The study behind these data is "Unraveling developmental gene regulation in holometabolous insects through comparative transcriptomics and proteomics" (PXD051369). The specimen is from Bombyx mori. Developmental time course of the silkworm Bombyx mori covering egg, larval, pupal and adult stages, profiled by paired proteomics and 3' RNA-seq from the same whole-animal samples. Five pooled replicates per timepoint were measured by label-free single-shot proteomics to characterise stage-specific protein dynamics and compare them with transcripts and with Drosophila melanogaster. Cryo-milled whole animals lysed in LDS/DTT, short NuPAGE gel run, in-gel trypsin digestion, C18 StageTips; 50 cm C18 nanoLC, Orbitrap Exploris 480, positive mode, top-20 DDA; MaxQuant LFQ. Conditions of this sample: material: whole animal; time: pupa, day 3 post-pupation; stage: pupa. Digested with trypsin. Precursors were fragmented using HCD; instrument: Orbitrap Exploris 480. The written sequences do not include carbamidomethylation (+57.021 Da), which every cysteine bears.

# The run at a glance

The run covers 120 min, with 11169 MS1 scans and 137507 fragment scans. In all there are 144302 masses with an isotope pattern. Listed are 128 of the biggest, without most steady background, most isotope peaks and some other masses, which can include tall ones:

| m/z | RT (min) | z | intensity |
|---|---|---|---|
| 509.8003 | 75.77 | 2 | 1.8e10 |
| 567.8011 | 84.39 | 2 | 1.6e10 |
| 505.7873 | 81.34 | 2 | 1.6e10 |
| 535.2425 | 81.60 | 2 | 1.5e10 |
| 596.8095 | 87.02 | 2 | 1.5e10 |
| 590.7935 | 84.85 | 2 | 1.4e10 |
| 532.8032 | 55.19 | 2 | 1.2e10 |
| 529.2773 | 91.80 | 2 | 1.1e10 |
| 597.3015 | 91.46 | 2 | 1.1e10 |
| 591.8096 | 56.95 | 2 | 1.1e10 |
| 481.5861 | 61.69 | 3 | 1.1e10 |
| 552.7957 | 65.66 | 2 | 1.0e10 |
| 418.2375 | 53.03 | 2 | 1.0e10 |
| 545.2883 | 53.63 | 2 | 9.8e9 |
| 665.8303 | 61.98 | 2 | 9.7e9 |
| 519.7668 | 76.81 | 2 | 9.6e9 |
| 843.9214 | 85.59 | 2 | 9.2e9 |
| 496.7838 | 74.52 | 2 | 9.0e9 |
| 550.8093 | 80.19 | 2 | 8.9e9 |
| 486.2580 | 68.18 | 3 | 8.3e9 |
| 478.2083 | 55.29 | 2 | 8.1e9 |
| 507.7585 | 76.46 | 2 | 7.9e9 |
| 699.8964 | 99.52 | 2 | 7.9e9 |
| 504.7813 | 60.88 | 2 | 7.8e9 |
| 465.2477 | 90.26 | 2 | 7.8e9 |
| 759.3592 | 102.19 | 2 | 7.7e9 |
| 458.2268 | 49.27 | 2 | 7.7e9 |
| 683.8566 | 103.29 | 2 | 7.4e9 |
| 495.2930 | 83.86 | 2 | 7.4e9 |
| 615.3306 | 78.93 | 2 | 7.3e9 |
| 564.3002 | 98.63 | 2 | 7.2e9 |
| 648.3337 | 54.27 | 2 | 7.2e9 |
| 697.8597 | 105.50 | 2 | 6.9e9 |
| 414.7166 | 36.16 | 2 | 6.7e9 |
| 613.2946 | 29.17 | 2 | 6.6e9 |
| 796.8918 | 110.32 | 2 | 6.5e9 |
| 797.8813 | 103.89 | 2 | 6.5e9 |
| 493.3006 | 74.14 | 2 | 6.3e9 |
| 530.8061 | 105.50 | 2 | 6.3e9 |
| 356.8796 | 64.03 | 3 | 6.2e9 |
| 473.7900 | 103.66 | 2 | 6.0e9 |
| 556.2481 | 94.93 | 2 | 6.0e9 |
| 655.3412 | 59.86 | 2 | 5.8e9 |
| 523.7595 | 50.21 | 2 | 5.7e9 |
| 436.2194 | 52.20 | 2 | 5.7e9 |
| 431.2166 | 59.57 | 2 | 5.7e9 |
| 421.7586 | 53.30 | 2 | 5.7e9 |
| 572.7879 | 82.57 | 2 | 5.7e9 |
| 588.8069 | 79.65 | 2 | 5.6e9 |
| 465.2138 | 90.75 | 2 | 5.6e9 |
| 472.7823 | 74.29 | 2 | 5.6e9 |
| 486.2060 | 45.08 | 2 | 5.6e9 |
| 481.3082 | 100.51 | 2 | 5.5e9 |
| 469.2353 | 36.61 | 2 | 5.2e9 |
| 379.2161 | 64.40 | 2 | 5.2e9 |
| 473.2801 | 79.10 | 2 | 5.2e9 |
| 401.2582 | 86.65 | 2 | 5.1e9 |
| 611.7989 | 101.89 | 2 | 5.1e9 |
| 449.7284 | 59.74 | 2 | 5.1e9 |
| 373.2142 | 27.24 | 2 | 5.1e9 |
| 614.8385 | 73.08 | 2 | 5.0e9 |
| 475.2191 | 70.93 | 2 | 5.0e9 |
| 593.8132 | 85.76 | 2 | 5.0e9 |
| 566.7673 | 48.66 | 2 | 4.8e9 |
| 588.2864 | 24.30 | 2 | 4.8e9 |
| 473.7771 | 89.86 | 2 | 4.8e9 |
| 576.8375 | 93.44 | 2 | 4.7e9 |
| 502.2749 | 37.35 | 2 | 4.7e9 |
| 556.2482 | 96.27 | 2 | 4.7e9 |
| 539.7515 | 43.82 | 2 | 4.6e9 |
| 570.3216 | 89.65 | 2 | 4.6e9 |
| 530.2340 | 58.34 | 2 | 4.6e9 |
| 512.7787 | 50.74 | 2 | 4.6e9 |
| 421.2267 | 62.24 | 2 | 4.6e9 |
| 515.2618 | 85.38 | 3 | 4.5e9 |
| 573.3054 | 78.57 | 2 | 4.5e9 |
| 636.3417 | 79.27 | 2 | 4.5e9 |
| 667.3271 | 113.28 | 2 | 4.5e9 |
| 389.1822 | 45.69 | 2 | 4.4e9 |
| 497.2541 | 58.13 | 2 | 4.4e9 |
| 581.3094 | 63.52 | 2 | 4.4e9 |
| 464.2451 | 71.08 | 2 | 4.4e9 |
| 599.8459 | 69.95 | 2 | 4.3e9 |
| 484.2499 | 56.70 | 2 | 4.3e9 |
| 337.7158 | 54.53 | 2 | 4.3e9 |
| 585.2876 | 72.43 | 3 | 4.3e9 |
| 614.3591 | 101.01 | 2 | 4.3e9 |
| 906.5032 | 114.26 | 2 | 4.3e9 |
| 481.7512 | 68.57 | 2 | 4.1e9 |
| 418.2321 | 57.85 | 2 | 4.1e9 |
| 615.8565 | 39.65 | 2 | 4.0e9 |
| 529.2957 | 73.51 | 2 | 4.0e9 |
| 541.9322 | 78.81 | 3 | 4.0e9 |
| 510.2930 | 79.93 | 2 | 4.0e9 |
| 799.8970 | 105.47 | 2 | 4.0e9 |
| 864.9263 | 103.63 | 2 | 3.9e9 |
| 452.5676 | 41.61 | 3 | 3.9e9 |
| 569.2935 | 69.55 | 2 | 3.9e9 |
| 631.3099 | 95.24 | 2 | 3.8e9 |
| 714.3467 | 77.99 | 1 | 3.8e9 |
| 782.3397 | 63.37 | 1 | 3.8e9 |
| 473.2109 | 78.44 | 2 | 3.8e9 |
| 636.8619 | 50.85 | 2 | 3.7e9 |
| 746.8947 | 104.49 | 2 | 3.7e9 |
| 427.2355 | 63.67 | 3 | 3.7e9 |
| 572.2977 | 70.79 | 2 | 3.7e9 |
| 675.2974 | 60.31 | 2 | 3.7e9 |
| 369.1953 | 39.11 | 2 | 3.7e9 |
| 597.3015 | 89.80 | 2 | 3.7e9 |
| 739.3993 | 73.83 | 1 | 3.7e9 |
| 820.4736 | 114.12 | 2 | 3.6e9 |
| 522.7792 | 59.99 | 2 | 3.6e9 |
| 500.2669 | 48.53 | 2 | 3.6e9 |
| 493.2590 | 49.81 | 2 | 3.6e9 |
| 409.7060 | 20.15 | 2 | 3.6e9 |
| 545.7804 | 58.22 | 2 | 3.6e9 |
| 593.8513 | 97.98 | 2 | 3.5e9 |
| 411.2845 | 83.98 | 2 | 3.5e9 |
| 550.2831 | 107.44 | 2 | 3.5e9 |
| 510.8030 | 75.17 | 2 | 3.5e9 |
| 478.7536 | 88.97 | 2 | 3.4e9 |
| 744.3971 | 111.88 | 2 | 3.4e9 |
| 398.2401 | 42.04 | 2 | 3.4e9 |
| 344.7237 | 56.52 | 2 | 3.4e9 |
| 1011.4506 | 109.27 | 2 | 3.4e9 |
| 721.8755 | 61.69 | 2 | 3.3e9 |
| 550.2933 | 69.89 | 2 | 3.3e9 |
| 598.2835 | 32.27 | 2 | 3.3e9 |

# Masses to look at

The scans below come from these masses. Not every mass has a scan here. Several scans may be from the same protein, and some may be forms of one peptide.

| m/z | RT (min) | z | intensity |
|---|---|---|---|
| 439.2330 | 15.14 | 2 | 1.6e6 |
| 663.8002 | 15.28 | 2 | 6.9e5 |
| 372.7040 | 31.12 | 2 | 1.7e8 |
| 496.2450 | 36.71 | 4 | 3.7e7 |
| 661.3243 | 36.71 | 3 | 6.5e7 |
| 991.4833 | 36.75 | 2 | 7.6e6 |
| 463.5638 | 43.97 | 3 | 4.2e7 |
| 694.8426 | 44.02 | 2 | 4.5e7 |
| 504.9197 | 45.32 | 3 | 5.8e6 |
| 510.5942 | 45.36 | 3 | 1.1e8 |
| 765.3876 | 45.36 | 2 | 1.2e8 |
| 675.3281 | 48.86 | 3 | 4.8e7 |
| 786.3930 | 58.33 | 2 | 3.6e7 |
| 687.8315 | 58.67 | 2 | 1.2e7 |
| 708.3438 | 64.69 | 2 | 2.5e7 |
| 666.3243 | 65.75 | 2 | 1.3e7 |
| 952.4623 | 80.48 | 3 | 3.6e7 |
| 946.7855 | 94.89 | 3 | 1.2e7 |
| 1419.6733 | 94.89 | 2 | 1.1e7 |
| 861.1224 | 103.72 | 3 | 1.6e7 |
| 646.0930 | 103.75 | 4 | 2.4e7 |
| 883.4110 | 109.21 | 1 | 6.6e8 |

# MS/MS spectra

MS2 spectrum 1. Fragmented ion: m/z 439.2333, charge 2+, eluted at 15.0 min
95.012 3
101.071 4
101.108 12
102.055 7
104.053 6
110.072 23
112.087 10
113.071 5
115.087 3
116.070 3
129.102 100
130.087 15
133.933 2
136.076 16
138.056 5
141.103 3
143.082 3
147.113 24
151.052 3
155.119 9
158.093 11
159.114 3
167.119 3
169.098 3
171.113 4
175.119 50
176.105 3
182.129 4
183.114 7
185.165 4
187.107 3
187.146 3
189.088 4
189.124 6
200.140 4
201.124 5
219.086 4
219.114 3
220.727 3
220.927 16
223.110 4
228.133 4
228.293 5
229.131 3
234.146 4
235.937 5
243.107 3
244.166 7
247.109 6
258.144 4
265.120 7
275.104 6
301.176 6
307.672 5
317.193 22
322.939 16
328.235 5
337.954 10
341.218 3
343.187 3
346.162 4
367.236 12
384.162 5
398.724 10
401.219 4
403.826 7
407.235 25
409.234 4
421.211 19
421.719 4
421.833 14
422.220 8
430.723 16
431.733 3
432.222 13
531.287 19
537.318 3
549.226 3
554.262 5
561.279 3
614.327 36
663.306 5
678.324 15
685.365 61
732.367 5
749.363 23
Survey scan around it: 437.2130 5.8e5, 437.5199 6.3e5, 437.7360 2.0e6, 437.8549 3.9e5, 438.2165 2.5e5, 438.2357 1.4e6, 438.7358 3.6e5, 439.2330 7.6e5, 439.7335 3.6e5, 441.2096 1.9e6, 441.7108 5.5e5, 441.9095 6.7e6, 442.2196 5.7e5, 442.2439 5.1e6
Possible peptides:
* KAM(ox)VDAAR (99%)
Matched peaks:
101.108 a1
104.053 immonium M
112.087 immonium R-NH3
158.093 y1-NH3
175.119 y1
182.129 b2-H2O
183.114 b2-NH3
200.140 b2
229.131 y2-NH3
317.193 y3
407.235 precursor-CH4SO²⁺
430.723 precursor-NH3²⁺
432.222 y4
531.287 y5
614.327 y6-CH4SO
678.324 y6
685.365 y7-CH4SO
749.363 y7

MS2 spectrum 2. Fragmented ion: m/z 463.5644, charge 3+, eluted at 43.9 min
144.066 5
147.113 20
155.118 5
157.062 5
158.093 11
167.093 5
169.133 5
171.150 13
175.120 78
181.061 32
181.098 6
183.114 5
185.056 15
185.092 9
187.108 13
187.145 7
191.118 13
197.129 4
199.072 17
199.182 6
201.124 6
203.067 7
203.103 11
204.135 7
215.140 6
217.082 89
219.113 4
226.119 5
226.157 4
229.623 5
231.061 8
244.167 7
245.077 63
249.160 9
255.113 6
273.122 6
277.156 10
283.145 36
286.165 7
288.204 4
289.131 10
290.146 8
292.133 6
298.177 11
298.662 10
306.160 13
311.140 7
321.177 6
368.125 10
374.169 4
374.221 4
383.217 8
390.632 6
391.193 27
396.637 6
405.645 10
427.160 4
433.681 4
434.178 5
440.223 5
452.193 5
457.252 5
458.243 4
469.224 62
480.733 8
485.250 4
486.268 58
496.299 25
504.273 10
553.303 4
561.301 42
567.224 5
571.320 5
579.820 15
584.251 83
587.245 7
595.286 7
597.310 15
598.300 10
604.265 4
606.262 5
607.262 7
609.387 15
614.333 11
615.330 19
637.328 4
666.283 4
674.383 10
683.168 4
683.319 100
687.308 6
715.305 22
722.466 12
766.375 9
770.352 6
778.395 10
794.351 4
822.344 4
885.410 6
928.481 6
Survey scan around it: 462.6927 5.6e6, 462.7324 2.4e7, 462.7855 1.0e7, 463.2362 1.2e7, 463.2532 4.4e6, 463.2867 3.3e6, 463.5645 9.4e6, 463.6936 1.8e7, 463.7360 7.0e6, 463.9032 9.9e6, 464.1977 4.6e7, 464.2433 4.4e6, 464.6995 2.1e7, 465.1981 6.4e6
Possible peptides:
* DDAREQLGISER (99%)
Matched peaks:
158.093 y1-NH3
175.120 y1
203.067 a2
231.061 b2
374.169 y3-NH3
391.193 y3
485.250 int AREQ
486.268 y4-H2O
504.273 y4
561.301 y5
579.820 y10²⁺
587.245 b5
637.328 y11²⁺
674.383 y6
687.308 a6
715.305 b6
885.410 b8
Likely interfering peptide: TTIIIAHR, 2+, precursor 462.79. Ions: b2 203.103, y3 383.217, y4 496.299, y5 609.387, y6 722.466

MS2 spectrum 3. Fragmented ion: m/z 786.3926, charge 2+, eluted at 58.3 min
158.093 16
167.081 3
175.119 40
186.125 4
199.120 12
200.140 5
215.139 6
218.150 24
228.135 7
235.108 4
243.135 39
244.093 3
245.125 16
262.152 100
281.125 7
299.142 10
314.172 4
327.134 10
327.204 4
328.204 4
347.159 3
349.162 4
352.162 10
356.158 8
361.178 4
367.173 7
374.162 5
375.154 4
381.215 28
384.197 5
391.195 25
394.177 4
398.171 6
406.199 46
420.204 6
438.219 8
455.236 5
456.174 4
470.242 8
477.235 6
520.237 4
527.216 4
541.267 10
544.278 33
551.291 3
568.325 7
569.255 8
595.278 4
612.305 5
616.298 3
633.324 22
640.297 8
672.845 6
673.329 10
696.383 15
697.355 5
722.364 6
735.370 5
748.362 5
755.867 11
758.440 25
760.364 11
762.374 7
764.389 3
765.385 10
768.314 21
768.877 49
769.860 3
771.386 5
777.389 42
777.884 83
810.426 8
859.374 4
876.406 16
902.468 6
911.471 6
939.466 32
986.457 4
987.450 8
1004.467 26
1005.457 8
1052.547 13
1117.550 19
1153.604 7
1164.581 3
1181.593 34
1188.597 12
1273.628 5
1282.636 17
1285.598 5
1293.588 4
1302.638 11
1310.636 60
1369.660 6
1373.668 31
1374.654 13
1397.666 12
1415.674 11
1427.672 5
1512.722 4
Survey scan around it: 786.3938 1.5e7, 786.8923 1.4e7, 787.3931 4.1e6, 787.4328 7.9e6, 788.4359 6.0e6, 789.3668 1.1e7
Possible peptides:
* (ac)-RANALQNELEESR (90%)
Matched peaks:
158.093 y1-NH3
175.119 y1
199.120 b1
215.139 int EL-CO
243.135 int EL
244.093 int NE
245.125 y2-NH3
262.152 y2
367.173 b3-NH3
374.162 y3-NH3
384.197 b3
391.195 y3
455.236 b4
470.242 b8²⁺
520.237 y4
551.291 b5-NH3
568.325 b5
616.298 y5-NH3
633.324 y5
696.383 b6
762.374 y6
777.389 precursor-H2O²⁺
777.884 precursor-NH3²⁺
810.426 b7
859.374 y7-NH3
876.406 y7
911.471 a8
939.466 b8
986.457 y8-H2O
987.450 y8-NH3
1004.467 y8
1052.547 b9
1117.550 y9
1153.604 a10
1164.581 b10-NH3
1181.593 b10
1188.597 y10
1282.636 a11
1285.598 y11-NH3
1302.638 y11
1310.636 b11
1373.668 y12
1397.666 b12

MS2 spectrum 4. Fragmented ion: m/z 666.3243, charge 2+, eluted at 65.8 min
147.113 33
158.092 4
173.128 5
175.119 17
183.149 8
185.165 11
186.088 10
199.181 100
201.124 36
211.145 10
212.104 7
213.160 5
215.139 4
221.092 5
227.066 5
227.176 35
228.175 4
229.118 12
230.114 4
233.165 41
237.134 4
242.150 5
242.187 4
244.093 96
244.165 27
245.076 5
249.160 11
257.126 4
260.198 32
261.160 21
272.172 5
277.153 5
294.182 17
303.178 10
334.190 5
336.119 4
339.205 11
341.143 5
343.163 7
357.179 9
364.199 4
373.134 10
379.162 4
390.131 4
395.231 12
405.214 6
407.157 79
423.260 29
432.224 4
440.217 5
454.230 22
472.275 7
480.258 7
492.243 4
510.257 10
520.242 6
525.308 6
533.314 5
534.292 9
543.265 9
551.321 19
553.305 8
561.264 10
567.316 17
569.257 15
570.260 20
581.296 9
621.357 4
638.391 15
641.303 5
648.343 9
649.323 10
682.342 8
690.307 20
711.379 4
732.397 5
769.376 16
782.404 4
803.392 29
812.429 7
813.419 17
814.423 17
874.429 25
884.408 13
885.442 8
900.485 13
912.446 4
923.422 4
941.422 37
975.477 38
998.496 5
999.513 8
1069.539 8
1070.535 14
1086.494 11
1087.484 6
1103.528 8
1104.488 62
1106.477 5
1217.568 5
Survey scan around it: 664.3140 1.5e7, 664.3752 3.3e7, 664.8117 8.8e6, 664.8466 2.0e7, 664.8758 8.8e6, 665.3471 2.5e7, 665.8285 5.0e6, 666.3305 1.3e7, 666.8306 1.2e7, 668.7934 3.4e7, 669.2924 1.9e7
Possible peptides:
* DLQTALEEEQR (99%)
Matched peaks:
158.092 y1-NH3
175.119 y1
201.124 a2
229.118 b2
303.178 y2
357.179 b3
432.224 y3
440.217 b4-H2O
543.265 y9-H2O²⁺
561.264 y4
690.307 y5
803.392 y6
874.429 y7
975.477 y8
1103.528 y9
Likely interfering peptide: IIYGDSTADTFK, 2+, precursor 665.83. Ions: y1 147.113, b2 227.176, y2 294.182, y3 395.231, y4 510.257, y5 581.296, b6 649.323, y6 682.342, y7 769.376, y9 941.422, y10 1104.488, y11 1217.568

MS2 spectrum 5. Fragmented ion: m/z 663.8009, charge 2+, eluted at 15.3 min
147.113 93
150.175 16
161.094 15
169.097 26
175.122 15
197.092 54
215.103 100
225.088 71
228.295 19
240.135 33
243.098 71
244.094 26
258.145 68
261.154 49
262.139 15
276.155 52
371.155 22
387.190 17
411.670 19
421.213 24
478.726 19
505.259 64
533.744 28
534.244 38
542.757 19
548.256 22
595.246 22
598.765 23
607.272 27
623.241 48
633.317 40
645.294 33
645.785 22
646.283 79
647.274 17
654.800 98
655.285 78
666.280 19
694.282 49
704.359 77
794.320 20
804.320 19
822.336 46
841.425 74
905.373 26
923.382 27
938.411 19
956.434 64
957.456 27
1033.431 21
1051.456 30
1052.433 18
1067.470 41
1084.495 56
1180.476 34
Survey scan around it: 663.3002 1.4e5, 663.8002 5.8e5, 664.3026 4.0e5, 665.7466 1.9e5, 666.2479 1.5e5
Possible peptides:
* (ac)-AEQDHAQTQEK (85%)
* other (15%)
Matched peaks:
147.113 y1
215.103 a2
225.088 b2-H2O
243.098 b2
244.094 int QD
258.145 y2-H2O
276.155 y2
371.155 b3
387.190 y3-NH3
411.670 b7²⁺
421.213 y7²⁺
478.726 y8²⁺
505.259 y4
533.744 y9-H2O²⁺
534.244 y9-NH3²⁺
542.757 y9²⁺
595.246 a5
598.765 y10-NH3²⁺
607.272 y10²⁺
623.241 b5
633.317 y5
654.800 precursor-H2O²⁺
655.285 precursor-NH3²⁺
666.280 a6
694.282 b6
704.359 y6
804.320 b7-H2O
822.336 b7
841.425 y7
905.373 b8-H2O
923.382 b8
956.434 y8
1033.431 b9-H2O
1051.456 b9
1067.470 y9-NH3
1084.495 y9
1180.476 b10

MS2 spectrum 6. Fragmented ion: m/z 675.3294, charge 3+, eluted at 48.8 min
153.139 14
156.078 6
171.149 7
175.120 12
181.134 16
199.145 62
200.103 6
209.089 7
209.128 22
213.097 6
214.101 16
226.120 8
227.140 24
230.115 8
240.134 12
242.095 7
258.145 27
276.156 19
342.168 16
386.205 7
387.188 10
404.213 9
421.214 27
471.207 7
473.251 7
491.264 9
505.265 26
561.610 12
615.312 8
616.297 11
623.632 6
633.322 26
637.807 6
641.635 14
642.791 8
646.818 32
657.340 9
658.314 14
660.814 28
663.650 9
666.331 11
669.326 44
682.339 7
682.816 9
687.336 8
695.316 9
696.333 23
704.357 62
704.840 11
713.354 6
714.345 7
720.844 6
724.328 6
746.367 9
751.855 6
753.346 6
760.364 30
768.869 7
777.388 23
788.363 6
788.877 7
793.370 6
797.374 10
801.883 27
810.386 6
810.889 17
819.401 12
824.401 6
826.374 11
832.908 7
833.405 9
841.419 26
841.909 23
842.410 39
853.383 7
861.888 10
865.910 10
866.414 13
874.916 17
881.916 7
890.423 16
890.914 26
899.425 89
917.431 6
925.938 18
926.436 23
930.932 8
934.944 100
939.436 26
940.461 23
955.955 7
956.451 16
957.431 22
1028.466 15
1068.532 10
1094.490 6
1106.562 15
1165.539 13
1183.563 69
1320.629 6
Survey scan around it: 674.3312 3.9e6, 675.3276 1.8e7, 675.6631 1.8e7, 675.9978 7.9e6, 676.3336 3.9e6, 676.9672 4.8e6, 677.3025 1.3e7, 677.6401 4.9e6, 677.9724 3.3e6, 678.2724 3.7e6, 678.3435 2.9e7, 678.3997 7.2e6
Compared with scan 5, this peptide measures about 697.38 Da heavier. Recurring here: that scan's y2, y4, y5, y6, y7, y7²⁺ and y8. Moved by the same mass, divided by the ion's charge: scan 5's b3 to 1068.532 (b9 here), b5 to 1320.629 (b11 here), b7²⁺ to 760.364 (b13²⁺ here).
Possible peptides:
* (ac)-LADELRAEQDHAQTQEK (75%)
* other (25%)
Matched peaks:
199.145 a2
200.103 int AQ
209.128 b2-H2O
227.140 b2
230.115 int QT
258.145 y2-H2O
276.156 y2
342.168 b3
386.205 y3-H2O
387.188 y3-NH3
404.213 y3
421.214 y7²⁺
471.207 b4
505.265 y4
561.610 y14³⁺
615.312 y5-H2O
616.297 y5-NH3
623.632 y16³⁺
633.322 y5
642.791 y11²⁺
660.814 b11²⁺
669.326 precursor-H2O³⁺
687.336 y6-NH3
696.333 b12²⁺
704.357 y6
720.844 y12²⁺
751.855 b13-NH3²⁺
760.364 b13²⁺
768.869 y13-NH3²⁺
777.388 y13²⁺
801.883 b14-H2O²⁺
810.889 b14²⁺
824.401 y7-NH3
832.908 y14-H2O²⁺
833.405 y14-NH3²⁺
841.419 y7
841.909 y14²⁺
842.410 y14²⁺ 13C
865.910 b15-H2O²⁺
866.414 b15-H2O²⁺ 13C
874.916 b15²⁺
890.423 y15-H2O²⁺
890.914 y15-NH3²⁺
899.425 y15²⁺
925.938 y16-H2O²⁺
926.436 y16-NH3²⁺
930.932 b16-NH3²⁺
934.944 y16²⁺
939.436 b16²⁺
956.451 y8
1068.532 b9
1165.539 b10-H2O
1183.563 b10
1320.629 b11

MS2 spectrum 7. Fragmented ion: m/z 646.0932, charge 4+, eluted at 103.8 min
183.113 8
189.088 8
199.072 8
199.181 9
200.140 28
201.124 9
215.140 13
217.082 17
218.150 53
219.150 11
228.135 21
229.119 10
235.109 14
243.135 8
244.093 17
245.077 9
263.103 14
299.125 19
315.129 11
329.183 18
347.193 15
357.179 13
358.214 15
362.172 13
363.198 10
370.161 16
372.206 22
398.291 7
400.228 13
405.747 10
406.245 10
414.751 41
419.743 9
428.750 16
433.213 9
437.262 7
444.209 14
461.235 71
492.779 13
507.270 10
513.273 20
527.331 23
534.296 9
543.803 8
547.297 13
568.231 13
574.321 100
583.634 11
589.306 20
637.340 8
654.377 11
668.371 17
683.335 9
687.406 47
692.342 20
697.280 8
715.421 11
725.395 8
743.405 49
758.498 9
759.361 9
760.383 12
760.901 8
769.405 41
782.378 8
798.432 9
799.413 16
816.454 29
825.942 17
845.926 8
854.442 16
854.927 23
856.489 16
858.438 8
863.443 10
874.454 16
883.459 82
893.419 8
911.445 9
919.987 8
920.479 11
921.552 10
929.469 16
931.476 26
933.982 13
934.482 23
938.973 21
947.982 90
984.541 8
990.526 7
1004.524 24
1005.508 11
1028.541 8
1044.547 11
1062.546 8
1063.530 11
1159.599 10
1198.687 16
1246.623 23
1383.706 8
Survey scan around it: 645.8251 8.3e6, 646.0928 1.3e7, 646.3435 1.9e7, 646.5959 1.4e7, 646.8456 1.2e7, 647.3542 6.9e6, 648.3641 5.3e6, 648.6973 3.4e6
Possible peptides:
* RKLESELQTLHSDLDELLNEAK (99%)
Matched peaks:
189.088 int ES-CO
199.072 int ES-H2O
200.140 y2-H2O
201.124 y2-NH3
215.140 int TL
217.082 int ES
218.150 y2
228.135 int LN
229.119 int DL
243.135 int LE
244.093 int NE
245.077 int DE
315.129 int NEA
329.183 y3-H2O
347.193 y3
357.179 int LNE
363.198 b6-H2O²⁺
372.206 b6²⁺
398.291 b3
400.228 b10³⁺
419.743 b7-H2O²⁺
428.750 b7²⁺
444.209 y4-NH3
461.235 y4
492.779 b8²⁺
513.273 b13³⁺
527.331 b4
534.296 b9-H2O²⁺
574.321 y5
589.306 b15³⁺
668.371 b11²⁺
683.335 y12-H2O²⁺
687.406 y6
692.342 y12²⁺
725.395 b6-H2O
743.405 b6
760.901 b13-NH3²⁺
769.405 b13²⁺
798.432 y7-H2O
799.413 y14²⁺
816.454 y7
825.942 b14²⁺
854.442 y15-H2O²⁺
854.927 y15-NH3²⁺
856.489 b7
863.443 y15²⁺
874.454 b15-H2O²⁺
883.459 b15²⁺
919.987 y16²⁺
931.476 y8
938.973 b16-H2O²⁺
947.982 b16²⁺
984.541 b8
1004.524 b17²⁺
1044.547 y9
1159.599 y10
1198.687 b10
1246.623 y11

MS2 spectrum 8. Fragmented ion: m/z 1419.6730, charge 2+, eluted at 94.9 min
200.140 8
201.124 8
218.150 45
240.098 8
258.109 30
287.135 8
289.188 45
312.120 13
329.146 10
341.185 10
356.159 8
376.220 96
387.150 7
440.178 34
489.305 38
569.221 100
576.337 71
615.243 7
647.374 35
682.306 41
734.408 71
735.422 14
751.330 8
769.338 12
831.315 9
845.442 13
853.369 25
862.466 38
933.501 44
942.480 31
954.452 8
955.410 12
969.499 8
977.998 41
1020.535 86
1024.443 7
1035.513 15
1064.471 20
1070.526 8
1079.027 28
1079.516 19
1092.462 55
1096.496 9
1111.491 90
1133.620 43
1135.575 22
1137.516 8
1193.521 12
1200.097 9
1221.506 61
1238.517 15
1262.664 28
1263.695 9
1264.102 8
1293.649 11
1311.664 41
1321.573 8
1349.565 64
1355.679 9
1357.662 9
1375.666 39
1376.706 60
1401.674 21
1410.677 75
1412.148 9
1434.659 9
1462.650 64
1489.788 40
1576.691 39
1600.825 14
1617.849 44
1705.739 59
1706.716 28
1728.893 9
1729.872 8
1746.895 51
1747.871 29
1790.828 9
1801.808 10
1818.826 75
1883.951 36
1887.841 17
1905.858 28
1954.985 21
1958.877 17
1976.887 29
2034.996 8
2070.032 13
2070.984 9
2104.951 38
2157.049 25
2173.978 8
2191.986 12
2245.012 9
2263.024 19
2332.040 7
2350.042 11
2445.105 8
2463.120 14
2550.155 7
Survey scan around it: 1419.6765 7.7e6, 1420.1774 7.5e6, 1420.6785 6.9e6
Possible peptides:
* (pyro)-QAEQELSDAHEQLNELSAQSASLSAAK (99%)
Matched peaks:
200.140 y2-H2O
201.124 y2-NH3
218.150 y2
240.098 int EQ-H2O
258.109 int EQ
287.135 int SAQ
289.188 y3
312.120 b3
329.146 int AEQ
376.220 y4
387.150 int EQE
440.178 b4
489.305 y5
569.221 b5
576.337 y6
647.374 y7
682.306 b6
734.408 y8
751.330 b7-H2O
769.338 b7
845.442 y9-NH3
853.369 b15²⁺
862.466 y9
933.501 y10
942.480 y18²⁺
955.410 b9
977.998 y19²⁺
1020.535 y11
1035.513 y20²⁺
1064.471 a10
1079.027 y21²⁺
1092.462 b10
1096.496 b20²⁺
1133.620 y12
1135.575 y22²⁺
1200.097 y23²⁺
1221.506 b11
1262.664 y13
1321.573 a12
1349.565 b12
1376.706 y14
1410.677 precursor-H2O²⁺
1434.659 a13
1462.650 b13
1489.788 y15
1576.691 b14
1600.825 y16-NH3
1617.849 y16
1705.739 b15
1728.893 y17-H2O
1729.872 y17-NH3
1746.895 y17
1790.828 a16
1801.808 b16-NH3
1818.826 b16
1883.951 y18
1887.841 b17-H2O
1905.858 b17
1954.985 y19
1958.877 b18-H2O
1976.887 b18
2070.032 y20
2104.951 b19
2157.049 y21
2173.978 b20-H2O
2191.986 b20
2245.012 b21-H2O
2263.024 b21
2332.040 b22-H2O
2350.042 b22
2445.105 b23-H2O
2463.120 b23
2550.155 b24

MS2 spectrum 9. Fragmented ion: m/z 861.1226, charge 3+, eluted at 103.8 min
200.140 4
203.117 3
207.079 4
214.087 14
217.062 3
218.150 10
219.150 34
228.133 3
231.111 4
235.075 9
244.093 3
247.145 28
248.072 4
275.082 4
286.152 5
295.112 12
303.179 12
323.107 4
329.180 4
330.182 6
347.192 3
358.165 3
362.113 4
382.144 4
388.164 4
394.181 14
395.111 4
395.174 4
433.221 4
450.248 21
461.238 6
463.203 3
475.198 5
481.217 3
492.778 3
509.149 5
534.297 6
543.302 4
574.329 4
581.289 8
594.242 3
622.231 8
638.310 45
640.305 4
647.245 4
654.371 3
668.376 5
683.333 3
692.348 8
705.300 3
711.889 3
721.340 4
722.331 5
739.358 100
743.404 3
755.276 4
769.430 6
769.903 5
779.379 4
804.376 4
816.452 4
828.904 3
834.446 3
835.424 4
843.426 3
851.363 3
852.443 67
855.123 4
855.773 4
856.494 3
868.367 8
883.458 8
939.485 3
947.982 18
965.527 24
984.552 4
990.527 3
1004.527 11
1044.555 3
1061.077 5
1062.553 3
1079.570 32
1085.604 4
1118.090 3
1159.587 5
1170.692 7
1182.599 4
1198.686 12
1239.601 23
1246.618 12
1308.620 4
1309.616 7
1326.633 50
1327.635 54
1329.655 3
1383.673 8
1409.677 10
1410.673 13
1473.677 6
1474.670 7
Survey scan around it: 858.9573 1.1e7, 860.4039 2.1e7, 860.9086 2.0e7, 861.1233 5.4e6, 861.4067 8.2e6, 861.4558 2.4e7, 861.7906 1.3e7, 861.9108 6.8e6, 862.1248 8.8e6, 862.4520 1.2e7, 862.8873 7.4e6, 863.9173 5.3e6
The same neutral mass as scan 7, in a different charge state and at about the same time. The peaks in common include scan 7's y3, y4, y5, y7, y9, y10, y11 and y12²⁺.
Possible peptides:
* RKLESELQTLHSDLDELLNEAK (99%)
Matched peaks:
200.140 y2-H2O
218.150 y2
329.180 y3-H2O
347.192 y3
461.238 y4
492.778 b8²⁺
534.297 b9-H2O²⁺
543.302 b9²⁺
574.329 y5
668.376 b11²⁺
683.333 y12-H2O²⁺
692.348 y12²⁺
711.889 b12²⁺
743.404 b6
816.452 y7
855.123 precursor-H2O³⁺
856.494 b7
883.458 b15²⁺
947.982 b16²⁺
984.552 b8
1004.527 b17²⁺
1044.555 y9
1061.077 b18²⁺
1085.604 b9
1118.090 b19²⁺
1159.587 y10
1170.692 a10
1182.599 b20²⁺
1198.686 b10
1246.618 y11
1383.673 y12
Likely interfering peptide: VFM(ox)SCNLITGMFQR, 2+, precursor 860.41. Ions: b2 247.145, y2 303.179, b3 394.181, y3 450.248, y4 581.289, y5 638.310, y6 739.358, y7 852.443, b7 868.367, y8 965.527, y9 1079.570, y10 1239.601, y11 1326.633, y12 1473.677

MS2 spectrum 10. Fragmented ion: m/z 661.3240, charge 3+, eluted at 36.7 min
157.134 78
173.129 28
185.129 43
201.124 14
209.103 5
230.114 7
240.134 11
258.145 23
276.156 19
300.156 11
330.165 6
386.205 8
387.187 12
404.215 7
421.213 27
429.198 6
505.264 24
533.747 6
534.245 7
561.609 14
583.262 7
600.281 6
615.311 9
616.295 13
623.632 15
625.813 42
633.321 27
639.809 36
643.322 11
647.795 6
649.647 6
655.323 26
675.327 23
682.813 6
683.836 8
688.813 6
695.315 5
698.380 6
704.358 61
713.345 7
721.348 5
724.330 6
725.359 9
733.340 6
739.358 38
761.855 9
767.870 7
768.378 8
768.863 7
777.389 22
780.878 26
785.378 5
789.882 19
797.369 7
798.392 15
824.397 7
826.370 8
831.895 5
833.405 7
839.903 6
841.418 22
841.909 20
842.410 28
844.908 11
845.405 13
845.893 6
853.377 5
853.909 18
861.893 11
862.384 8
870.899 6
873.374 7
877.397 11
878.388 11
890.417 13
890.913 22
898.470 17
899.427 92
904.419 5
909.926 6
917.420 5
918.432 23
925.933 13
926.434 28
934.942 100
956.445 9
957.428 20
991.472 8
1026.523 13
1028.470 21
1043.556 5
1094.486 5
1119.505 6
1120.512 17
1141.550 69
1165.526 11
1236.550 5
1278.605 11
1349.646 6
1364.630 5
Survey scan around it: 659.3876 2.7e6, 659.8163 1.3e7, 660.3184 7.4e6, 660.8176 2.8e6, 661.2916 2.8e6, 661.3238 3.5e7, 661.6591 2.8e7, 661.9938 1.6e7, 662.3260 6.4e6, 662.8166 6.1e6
Relative to scan 5, this peptide measures about 655.36 Da heavier. The peaks in common include that scan's y2, y4, y5, y6, y7, y7²⁺ and y8. Shifted by that mass, divided by the ion's charge: that scan's b2 to 898.470 (b8 here), b3 to 1026.523 (b9 here), b5 to 1278.605 (b11 here), b6 to 1349.646 (b12 here), b7²⁺ to 739.358 (b13²⁺ here).
Possible peptides:
* LADELRAEQDHAQTQEK (99%)
Matched peaks:
157.134 a2
185.129 b2
209.103 int HA
230.114 int QT
258.145 y2-H2O
276.156 y2
300.156 b3
386.205 y3-H2O
387.187 y3-NH3
404.215 y3
421.213 y7²⁺
429.198 b4
505.264 y4
533.747 y9-H2O²⁺
534.245 y9-NH3²⁺
561.609 y14³⁺
615.311 y5-H2O
616.295 y5-NH3
623.632 y16³⁺
633.321 y5
639.809 b11²⁺
655.323 precursor-H2O³⁺
675.327 b12²⁺
698.380 b6
704.358 y6
739.358 b13²⁺
768.378 y13-H2O²⁺
777.389 y13²⁺
780.878 b14-H2O²⁺
789.882 b14²⁺
824.397 y7-NH3
841.418 y7
841.909 y14²⁺
842.410 y14²⁺ 13C
844.908 b15-H2O²⁺
845.405 b15-H2O²⁺ 13C
853.909 b15²⁺
890.417 y15-H2O²⁺
890.913 y15-NH3²⁺
898.470 b8
899.427 y15²⁺
909.926 b16-NH3²⁺
918.432 b16²⁺
925.933 y16-H2O²⁺
926.434 y16-NH3²⁺
934.942 y16²⁺
956.445 y8
1026.523 b9
1141.550 b10
1278.605 b11
1349.646 b12

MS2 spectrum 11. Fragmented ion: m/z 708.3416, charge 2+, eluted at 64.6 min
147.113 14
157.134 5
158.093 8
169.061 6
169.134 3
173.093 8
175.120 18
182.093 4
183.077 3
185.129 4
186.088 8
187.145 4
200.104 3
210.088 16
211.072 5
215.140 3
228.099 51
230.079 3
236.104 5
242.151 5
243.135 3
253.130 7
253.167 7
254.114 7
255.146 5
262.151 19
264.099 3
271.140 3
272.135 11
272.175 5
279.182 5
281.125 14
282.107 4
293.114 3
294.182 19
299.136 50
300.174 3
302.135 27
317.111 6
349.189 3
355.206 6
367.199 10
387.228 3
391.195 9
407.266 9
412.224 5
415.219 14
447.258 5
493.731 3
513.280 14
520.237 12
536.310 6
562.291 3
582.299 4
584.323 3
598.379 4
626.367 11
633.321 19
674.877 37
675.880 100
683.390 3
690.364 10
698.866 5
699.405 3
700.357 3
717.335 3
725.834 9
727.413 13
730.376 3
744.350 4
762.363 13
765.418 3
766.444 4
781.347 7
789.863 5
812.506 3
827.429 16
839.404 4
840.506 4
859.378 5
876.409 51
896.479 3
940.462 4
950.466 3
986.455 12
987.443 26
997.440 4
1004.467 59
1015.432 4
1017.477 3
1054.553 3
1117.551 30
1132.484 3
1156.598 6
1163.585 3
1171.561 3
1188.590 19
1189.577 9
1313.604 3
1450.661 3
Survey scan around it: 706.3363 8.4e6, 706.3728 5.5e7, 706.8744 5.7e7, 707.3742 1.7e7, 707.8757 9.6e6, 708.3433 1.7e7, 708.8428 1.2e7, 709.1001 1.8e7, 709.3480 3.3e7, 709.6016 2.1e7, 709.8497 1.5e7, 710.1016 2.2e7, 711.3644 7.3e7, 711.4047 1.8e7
Against scan 3, the neutral mass is about 156.10 Da lighter. The peaks in common include that scan's y3, y4, y5, y6, y7, y8, y9 and y10. Shifted by that mass: that scan's b3 to 228.099 (b2 here), b4 to 299.136 (b3 here), b5 to 412.224 (b4 here).
Possible peptides:
* (ac)-ANALQNELEESR (70%)
* other (30%)
Matched peaks:
157.134 int AL-CO
158.093 y1-NH3
175.120 y1
185.129 int AL
186.088 int NA
200.104 a2
210.088 b2-H2O
211.072 b2-NH3
215.140 int EL-CO
228.099 b2
242.151 int LQ
243.135 int EL
262.151 y2
271.140 a3
281.125 b3-H2O
282.107 b3-NH3
299.136 b3
391.195 y3
412.224 b4
493.731 y8-H2O²⁺
520.237 y4
633.321 y5
744.350 y6-H2O
762.363 y6
859.378 y7-NH3
876.409 y7
986.455 y8-H2O
987.443 y8-NH3
1004.467 y8
1117.551 y9
1171.561 y10-NH3
1188.590 y10

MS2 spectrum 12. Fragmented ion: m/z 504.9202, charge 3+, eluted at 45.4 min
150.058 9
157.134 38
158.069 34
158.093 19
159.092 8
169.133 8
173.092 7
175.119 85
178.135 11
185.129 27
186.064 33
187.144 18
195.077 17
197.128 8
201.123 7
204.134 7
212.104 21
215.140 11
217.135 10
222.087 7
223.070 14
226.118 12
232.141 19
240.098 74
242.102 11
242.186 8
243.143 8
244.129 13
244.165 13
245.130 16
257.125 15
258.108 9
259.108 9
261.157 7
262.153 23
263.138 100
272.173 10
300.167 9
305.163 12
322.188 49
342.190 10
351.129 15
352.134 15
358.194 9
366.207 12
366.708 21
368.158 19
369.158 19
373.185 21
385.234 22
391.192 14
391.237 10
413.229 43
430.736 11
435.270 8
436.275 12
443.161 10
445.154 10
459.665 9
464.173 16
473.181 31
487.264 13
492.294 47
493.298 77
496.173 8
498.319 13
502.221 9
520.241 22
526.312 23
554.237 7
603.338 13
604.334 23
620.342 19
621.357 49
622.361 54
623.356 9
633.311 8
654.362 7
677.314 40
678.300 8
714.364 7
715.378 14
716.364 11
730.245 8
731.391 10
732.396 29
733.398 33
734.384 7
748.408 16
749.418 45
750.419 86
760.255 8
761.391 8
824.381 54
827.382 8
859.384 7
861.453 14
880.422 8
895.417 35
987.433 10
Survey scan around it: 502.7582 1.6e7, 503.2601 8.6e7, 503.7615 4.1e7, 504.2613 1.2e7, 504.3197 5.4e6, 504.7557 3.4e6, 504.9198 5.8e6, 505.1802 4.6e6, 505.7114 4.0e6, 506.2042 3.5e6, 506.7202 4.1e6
Relative to scan 3, the neutral mass is about 59.03 Da lighter. Shared peaks include that scan's y1, y2, y3, y4 and y5. Shifted by that mass: that scan's b8 to 880.422.
Possible peptides:
* RANALQN(-nh3)ELEESR (65%)
* RANALQ(-nh3)NELEESR (5%)
* other (30%)
Matched peaks for the leading candidate:
158.093 y1-NH3
175.119 y1
262.153 y2
342.190 b3
373.185 y3-H2O
385.234 a4
391.192 y3
413.229 b4
498.319 a5
502.221 y4-H2O
520.241 y4
526.312 b5
633.311 y5
654.362 b6
859.384 y7
880.422 b8
987.433 y8

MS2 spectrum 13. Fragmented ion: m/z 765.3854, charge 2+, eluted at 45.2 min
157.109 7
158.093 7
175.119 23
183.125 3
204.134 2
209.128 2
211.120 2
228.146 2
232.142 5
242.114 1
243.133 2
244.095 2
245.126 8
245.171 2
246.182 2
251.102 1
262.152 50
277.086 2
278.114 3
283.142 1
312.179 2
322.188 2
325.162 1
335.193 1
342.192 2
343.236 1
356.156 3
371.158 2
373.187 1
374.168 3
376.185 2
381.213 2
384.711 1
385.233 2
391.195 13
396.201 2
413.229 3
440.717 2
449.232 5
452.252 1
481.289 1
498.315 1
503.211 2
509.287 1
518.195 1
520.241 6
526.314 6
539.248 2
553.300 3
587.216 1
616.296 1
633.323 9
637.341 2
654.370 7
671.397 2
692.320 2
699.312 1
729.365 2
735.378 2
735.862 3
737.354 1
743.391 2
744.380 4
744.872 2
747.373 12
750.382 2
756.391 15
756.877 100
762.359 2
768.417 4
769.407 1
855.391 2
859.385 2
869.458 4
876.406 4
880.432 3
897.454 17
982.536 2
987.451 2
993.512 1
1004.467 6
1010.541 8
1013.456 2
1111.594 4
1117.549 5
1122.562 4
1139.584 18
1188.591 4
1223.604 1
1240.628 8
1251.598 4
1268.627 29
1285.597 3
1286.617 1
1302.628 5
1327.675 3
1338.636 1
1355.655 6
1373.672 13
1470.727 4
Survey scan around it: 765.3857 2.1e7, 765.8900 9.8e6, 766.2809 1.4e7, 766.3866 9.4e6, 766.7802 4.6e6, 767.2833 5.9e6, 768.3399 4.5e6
Against scan 3, the neutral mass is about 42.01 Da lighter. Shared peaks include that scan's y5, y6, y7, y8, y9, y10, y11 and y12. Shifted by that mass: that scan's b3 to 342.192, b4 to 413.229, b5 to 526.314, b6 to 654.370, b7 to 768.417.
Possible peptides:
* RANALQNELEESR (99%)
Matched peaks:
157.109 y1-H2O
158.093 y1-NH3
175.119 y1
211.120 b2-NH3
228.146 b2
243.133 int EL
244.095 int NE
245.126 y2-NH3
262.152 y2
325.162 b3-NH3
342.192 b3
373.187 y3-H2O
374.168 y3-NH3
384.711 b7²⁺
385.233 a4
391.195 y3
396.201 b4-NH3
413.229 b4
440.717 b8-NH3²⁺
449.232 b8²⁺
498.315 a5
503.211 y4-NH3
509.287 b5-NH3
520.241 y4
526.314 b5
616.296 y5-NH3
633.323 y5
637.341 b6-NH3
654.370 b6
756.391 precursor-H2O²⁺
756.877 precursor-NH3²⁺
762.359 y6
768.417 b7
859.385 y7-NH3
869.458 a8
876.406 y7
880.432 b8-NH3
897.454 b8
987.451 y8-NH3
993.512 b9-NH3
1004.467 y8
1010.541 b9
1111.594 a10
1117.549 y9
1122.562 b10-NH3
1139.584 b10
1188.591 y10
1240.628 a11
1251.598 b11-NH3
1268.627 b11
1285.597 y11-NH3
1302.628 y11
1338.636 b12-NH3
1355.655 b12
1373.672 y12

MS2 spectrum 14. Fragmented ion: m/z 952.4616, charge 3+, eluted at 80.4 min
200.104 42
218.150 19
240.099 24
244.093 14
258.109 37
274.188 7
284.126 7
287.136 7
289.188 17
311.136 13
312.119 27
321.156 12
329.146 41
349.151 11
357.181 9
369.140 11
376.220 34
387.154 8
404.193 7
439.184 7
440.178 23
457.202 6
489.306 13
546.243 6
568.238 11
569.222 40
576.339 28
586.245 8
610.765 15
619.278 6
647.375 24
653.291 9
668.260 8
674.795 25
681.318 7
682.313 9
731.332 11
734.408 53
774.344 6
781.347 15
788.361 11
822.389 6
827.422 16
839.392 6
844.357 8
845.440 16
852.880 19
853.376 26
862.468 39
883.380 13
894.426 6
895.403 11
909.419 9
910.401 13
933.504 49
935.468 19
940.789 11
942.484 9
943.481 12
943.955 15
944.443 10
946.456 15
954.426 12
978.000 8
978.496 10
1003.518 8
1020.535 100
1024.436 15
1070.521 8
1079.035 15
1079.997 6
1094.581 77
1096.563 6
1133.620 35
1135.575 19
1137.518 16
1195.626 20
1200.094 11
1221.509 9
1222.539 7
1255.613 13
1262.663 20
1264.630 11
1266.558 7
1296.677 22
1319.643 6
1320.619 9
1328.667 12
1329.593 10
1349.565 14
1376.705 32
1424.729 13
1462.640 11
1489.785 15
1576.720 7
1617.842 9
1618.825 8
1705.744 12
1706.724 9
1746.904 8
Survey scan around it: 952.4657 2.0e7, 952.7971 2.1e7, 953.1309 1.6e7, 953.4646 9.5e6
Against scan 8, the neutral mass is about 17.03 Da heavier. Recurring here: scan 8's y15, y16, y17, y18²⁺, y19²⁺, y21²⁺, y22²⁺ and y23²⁺. Shifted by that mass: that scan's b3 to 329.146, b4 to 457.202, b5 to 586.245.
Possible peptides:
* QAEQELSDAHEQLNELSAQSASLSAAK (99%)
Matched peaks:
200.104 b2
218.150 y2
240.099 int EQ-H2O
244.093 int NE
258.109 int EQ
287.136 int SAQ
289.188 y3
311.136 b3-H2O
312.119 b3-NH3
329.146 b3
357.181 int LNE
369.140 int EQE-H2O
376.220 y4
387.154 int EQE
440.178 b4-NH3
457.202 b4
489.306 y5
546.243 b10-H2O²⁺
568.238 b5-H2O
569.222 b5-NH3
576.339 y6
586.245 b5
610.765 b11-H2O²⁺
647.375 y7
674.795 b12-H2O²⁺
681.318 b6-H2O
682.313 b6-NH3
731.332 b13-H2O²⁺
734.408 y8
788.361 b14-H2O²⁺
845.440 y9-NH3
852.880 b15-H2O²⁺
853.376 b15-NH3²⁺
862.468 y9
883.380 b8-H2O
909.419 b16-H2O²⁺
933.504 y10
942.484 y18²⁺
946.456 precursor-H2O³⁺
954.426 b9-H2O
978.000 y19²⁺
978.496 y19²⁺ 13C
1003.518 y11-NH3
1020.535 y11
1070.521 y21-NH3²⁺
1079.035 y21²⁺
1133.620 y12
1135.575 y22²⁺
1200.094 y23²⁺
1221.509 b11-NH3
1255.613 y24-NH3²⁺
1262.663 y13
1319.643 y25-H2O²⁺
1349.565 b12-NH3
1376.705 y14
1462.640 b13-NH3
1489.785 y15
1617.842 y16
1705.744 b15-NH3
1746.904 y17

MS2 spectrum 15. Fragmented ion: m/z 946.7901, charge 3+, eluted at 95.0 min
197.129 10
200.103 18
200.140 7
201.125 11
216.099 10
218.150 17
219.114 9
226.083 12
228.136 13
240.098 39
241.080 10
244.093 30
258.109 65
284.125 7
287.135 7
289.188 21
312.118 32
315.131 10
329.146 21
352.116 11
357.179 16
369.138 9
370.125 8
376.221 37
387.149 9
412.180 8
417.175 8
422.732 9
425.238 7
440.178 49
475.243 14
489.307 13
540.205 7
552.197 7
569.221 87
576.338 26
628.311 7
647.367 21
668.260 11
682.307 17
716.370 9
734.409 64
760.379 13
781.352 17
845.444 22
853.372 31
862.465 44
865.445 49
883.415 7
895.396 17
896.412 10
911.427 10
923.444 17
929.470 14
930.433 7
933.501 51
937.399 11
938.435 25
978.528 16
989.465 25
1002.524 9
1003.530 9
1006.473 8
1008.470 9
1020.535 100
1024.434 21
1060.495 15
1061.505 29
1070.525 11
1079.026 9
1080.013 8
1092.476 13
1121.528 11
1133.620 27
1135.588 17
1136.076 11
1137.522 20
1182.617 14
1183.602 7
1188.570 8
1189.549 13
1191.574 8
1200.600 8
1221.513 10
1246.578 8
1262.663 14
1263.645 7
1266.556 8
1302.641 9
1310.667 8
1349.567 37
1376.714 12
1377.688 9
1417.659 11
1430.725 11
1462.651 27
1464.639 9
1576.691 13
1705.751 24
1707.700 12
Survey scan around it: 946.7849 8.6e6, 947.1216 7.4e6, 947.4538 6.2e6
Same neutral mass as scan 8, at another charge and at about the same time. Recurring here: that scan's y8, y9, y10, y11, y12, y13, y14 and y21²⁺.
Possible peptides:
* (pyro)-QAEQELSDAHEQLNELSAQSASLSAAK (99%)
Matched peaks:
200.103 int AQ
200.140 y2-H2O
201.125 y2-NH3
216.099 int QS
218.150 y2
226.083 int NE-H2O
228.136 int LN
240.098 int EQ-H2O
244.093 int NE
258.109 int EQ
284.125 a3
287.135 int SAQ
289.188 y3
312.118 b3
329.146 int AEQ
357.179 int LNE
376.221 y4
387.149 int EQE
422.732 y9-H2O²⁺
440.178 b4
489.307 y5
552.197 b5-NH3
569.221 b5
576.338 y6
682.307 b6
734.409 y8
845.444 y9-NH3
853.372 b15²⁺
862.465 y9
865.445 y17-NH3²⁺
933.501 y10
937.399 b9-H2O
1002.524 y11-H2O
1003.530 y11-H2O 13C
1020.535 y11
1070.525 y21-NH3²⁺
1079.026 y21²⁺
1133.620 y12
1191.574 y23-NH3²⁺
1221.513 b11
1262.663 y13
1349.567 b12
1376.714 y14
1462.651 b13
1576.691 b14
1705.751 b15

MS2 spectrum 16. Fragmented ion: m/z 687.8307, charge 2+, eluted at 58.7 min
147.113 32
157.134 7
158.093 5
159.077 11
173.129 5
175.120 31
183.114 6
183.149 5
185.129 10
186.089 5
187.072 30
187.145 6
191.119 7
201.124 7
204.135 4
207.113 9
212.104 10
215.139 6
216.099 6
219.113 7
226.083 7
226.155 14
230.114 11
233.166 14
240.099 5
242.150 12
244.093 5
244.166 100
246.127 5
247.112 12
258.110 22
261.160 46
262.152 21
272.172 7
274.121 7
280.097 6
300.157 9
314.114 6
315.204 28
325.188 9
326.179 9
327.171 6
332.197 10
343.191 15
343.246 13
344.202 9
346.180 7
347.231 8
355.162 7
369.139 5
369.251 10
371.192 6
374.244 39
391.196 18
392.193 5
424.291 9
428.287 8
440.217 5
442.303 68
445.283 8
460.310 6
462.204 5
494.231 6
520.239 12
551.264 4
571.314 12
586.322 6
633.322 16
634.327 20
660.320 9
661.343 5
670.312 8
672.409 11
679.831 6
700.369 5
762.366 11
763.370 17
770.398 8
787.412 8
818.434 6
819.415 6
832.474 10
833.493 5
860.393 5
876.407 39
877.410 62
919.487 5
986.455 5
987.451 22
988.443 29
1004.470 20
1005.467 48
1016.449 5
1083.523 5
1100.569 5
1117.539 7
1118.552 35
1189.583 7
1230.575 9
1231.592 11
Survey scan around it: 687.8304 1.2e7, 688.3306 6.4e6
Relative to scan 13, this peptide measures about 155.11 Da lighter. Recurring here: that scan's y1, y2, y3, y4, y5, y6, y7 and y8.
Possible peptides:
* AN(deam)ALQNELEESR (99%)
Matched peaks:
158.093 y1-NH3
159.077 a2
175.120 y1
187.072 b2
230.114 a3
240.099 b3-H2O
258.110 b3
262.152 y2
300.157 int N(deam)AL
371.192 b4
391.196 y3
494.231 y8-NH3²⁺
520.239 y4
633.322 y5
762.366 y6
876.407 y7
986.455 y8-H2O
987.451 y8-NH3
1004.470 y8

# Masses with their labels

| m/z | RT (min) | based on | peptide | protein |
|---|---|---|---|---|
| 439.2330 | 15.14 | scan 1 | KAM(ox)VDAAR | Myosin heavy chain, muscle (A0A8R2LWM4) |
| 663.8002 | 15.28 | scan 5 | (ac)-AEQDHAQTQEK | Myosin heavy chain, muscle (A0A8R2LWM4) |
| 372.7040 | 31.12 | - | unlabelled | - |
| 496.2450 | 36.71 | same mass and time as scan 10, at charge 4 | LADELRAEQDHAQTQEK | Myosin heavy chain, muscle (A0A8R2LWM4) |
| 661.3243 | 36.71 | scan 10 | LADELRAEQDHAQTQEK | Myosin heavy chain, muscle (A0A8R2LWM4) |
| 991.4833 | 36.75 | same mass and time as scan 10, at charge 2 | LADELRAEQDHAQTQEK | Myosin heavy chain, muscle (A0A8R2LWM4) |
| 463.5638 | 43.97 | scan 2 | DDAREQLGISER | Myosin heavy chain, muscle (A0A8R2LWM4) |
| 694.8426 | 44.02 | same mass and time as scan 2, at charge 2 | DDAREQLGISER | Myosin heavy chain, muscle (A0A8R2LWM4) |
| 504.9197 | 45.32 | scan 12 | RANALQN(-nh3)ELEESR (uncertain) | Myosin heavy chain, muscle (A0A8R2LWM4), if the peptide is right |
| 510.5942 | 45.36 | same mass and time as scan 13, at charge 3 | RANALQNELEESR | Myosin heavy chain, muscle (A0A8R2LWM4) |
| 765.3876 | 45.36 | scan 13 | RANALQNELEESR | Myosin heavy chain, muscle (A0A8R2LWM4) |
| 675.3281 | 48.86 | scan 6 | (ac)-LADELRAEQDHAQTQEK (uncertain) | Myosin heavy chain, muscle (A0A8R2LWM4), if the peptide is right |
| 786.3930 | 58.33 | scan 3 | (ac)-RANALQNELEESR | Myosin heavy chain, muscle (A0A8R2LWM4) |
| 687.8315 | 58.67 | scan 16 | AN(deam)ALQNELEESR | Myosin heavy chain, muscle (A0A8R2LWM4) |
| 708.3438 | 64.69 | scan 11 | (ac)-ANALQNELEESR (uncertain) | Myosin heavy chain, muscle (A0A8R2LWM4), if the peptide is right |
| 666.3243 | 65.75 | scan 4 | DLQTALEEEQR | Myosin heavy chain, muscle (A0A8R2LWM4) |
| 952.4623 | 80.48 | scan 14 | QAEQELSDAHEQLNELSAQSASLSAAK | Myosin heavy chain, muscle (A0A8R2LWM4) |
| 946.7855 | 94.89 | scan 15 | (pyro)-QAEQELSDAHEQLNELSAQSASLSAAK | Myosin heavy chain, muscle (A0A8R2LWM4) |
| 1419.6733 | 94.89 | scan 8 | (pyro)-QAEQELSDAHEQLNELSAQSASLSAAK | Myosin heavy chain, muscle (A0A8R2LWM4) |
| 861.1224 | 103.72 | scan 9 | RKLESELQTLHSDLDELLNEAK | Myosin heavy chain, muscle (A0A8R2LWM4) |
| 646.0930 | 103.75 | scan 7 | RKLESELQTLHSDLDELLNEAK | Myosin heavy chain, muscle (A0A8R2LWM4) |
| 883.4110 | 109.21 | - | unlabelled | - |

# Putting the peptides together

- Scans 1, 2, 3, 4, 5, 7, 8, 9, 10, 13, 14, 15 and 16: 9 peptides of Myosin heavy chain, muscle (A0A8R2LWM4). These scans cover residues 1655-1665, 1668-1692, 1704-1752 and 1760-1784 of its 1965 residues. Scans 6, 11 and 12 may belong here too.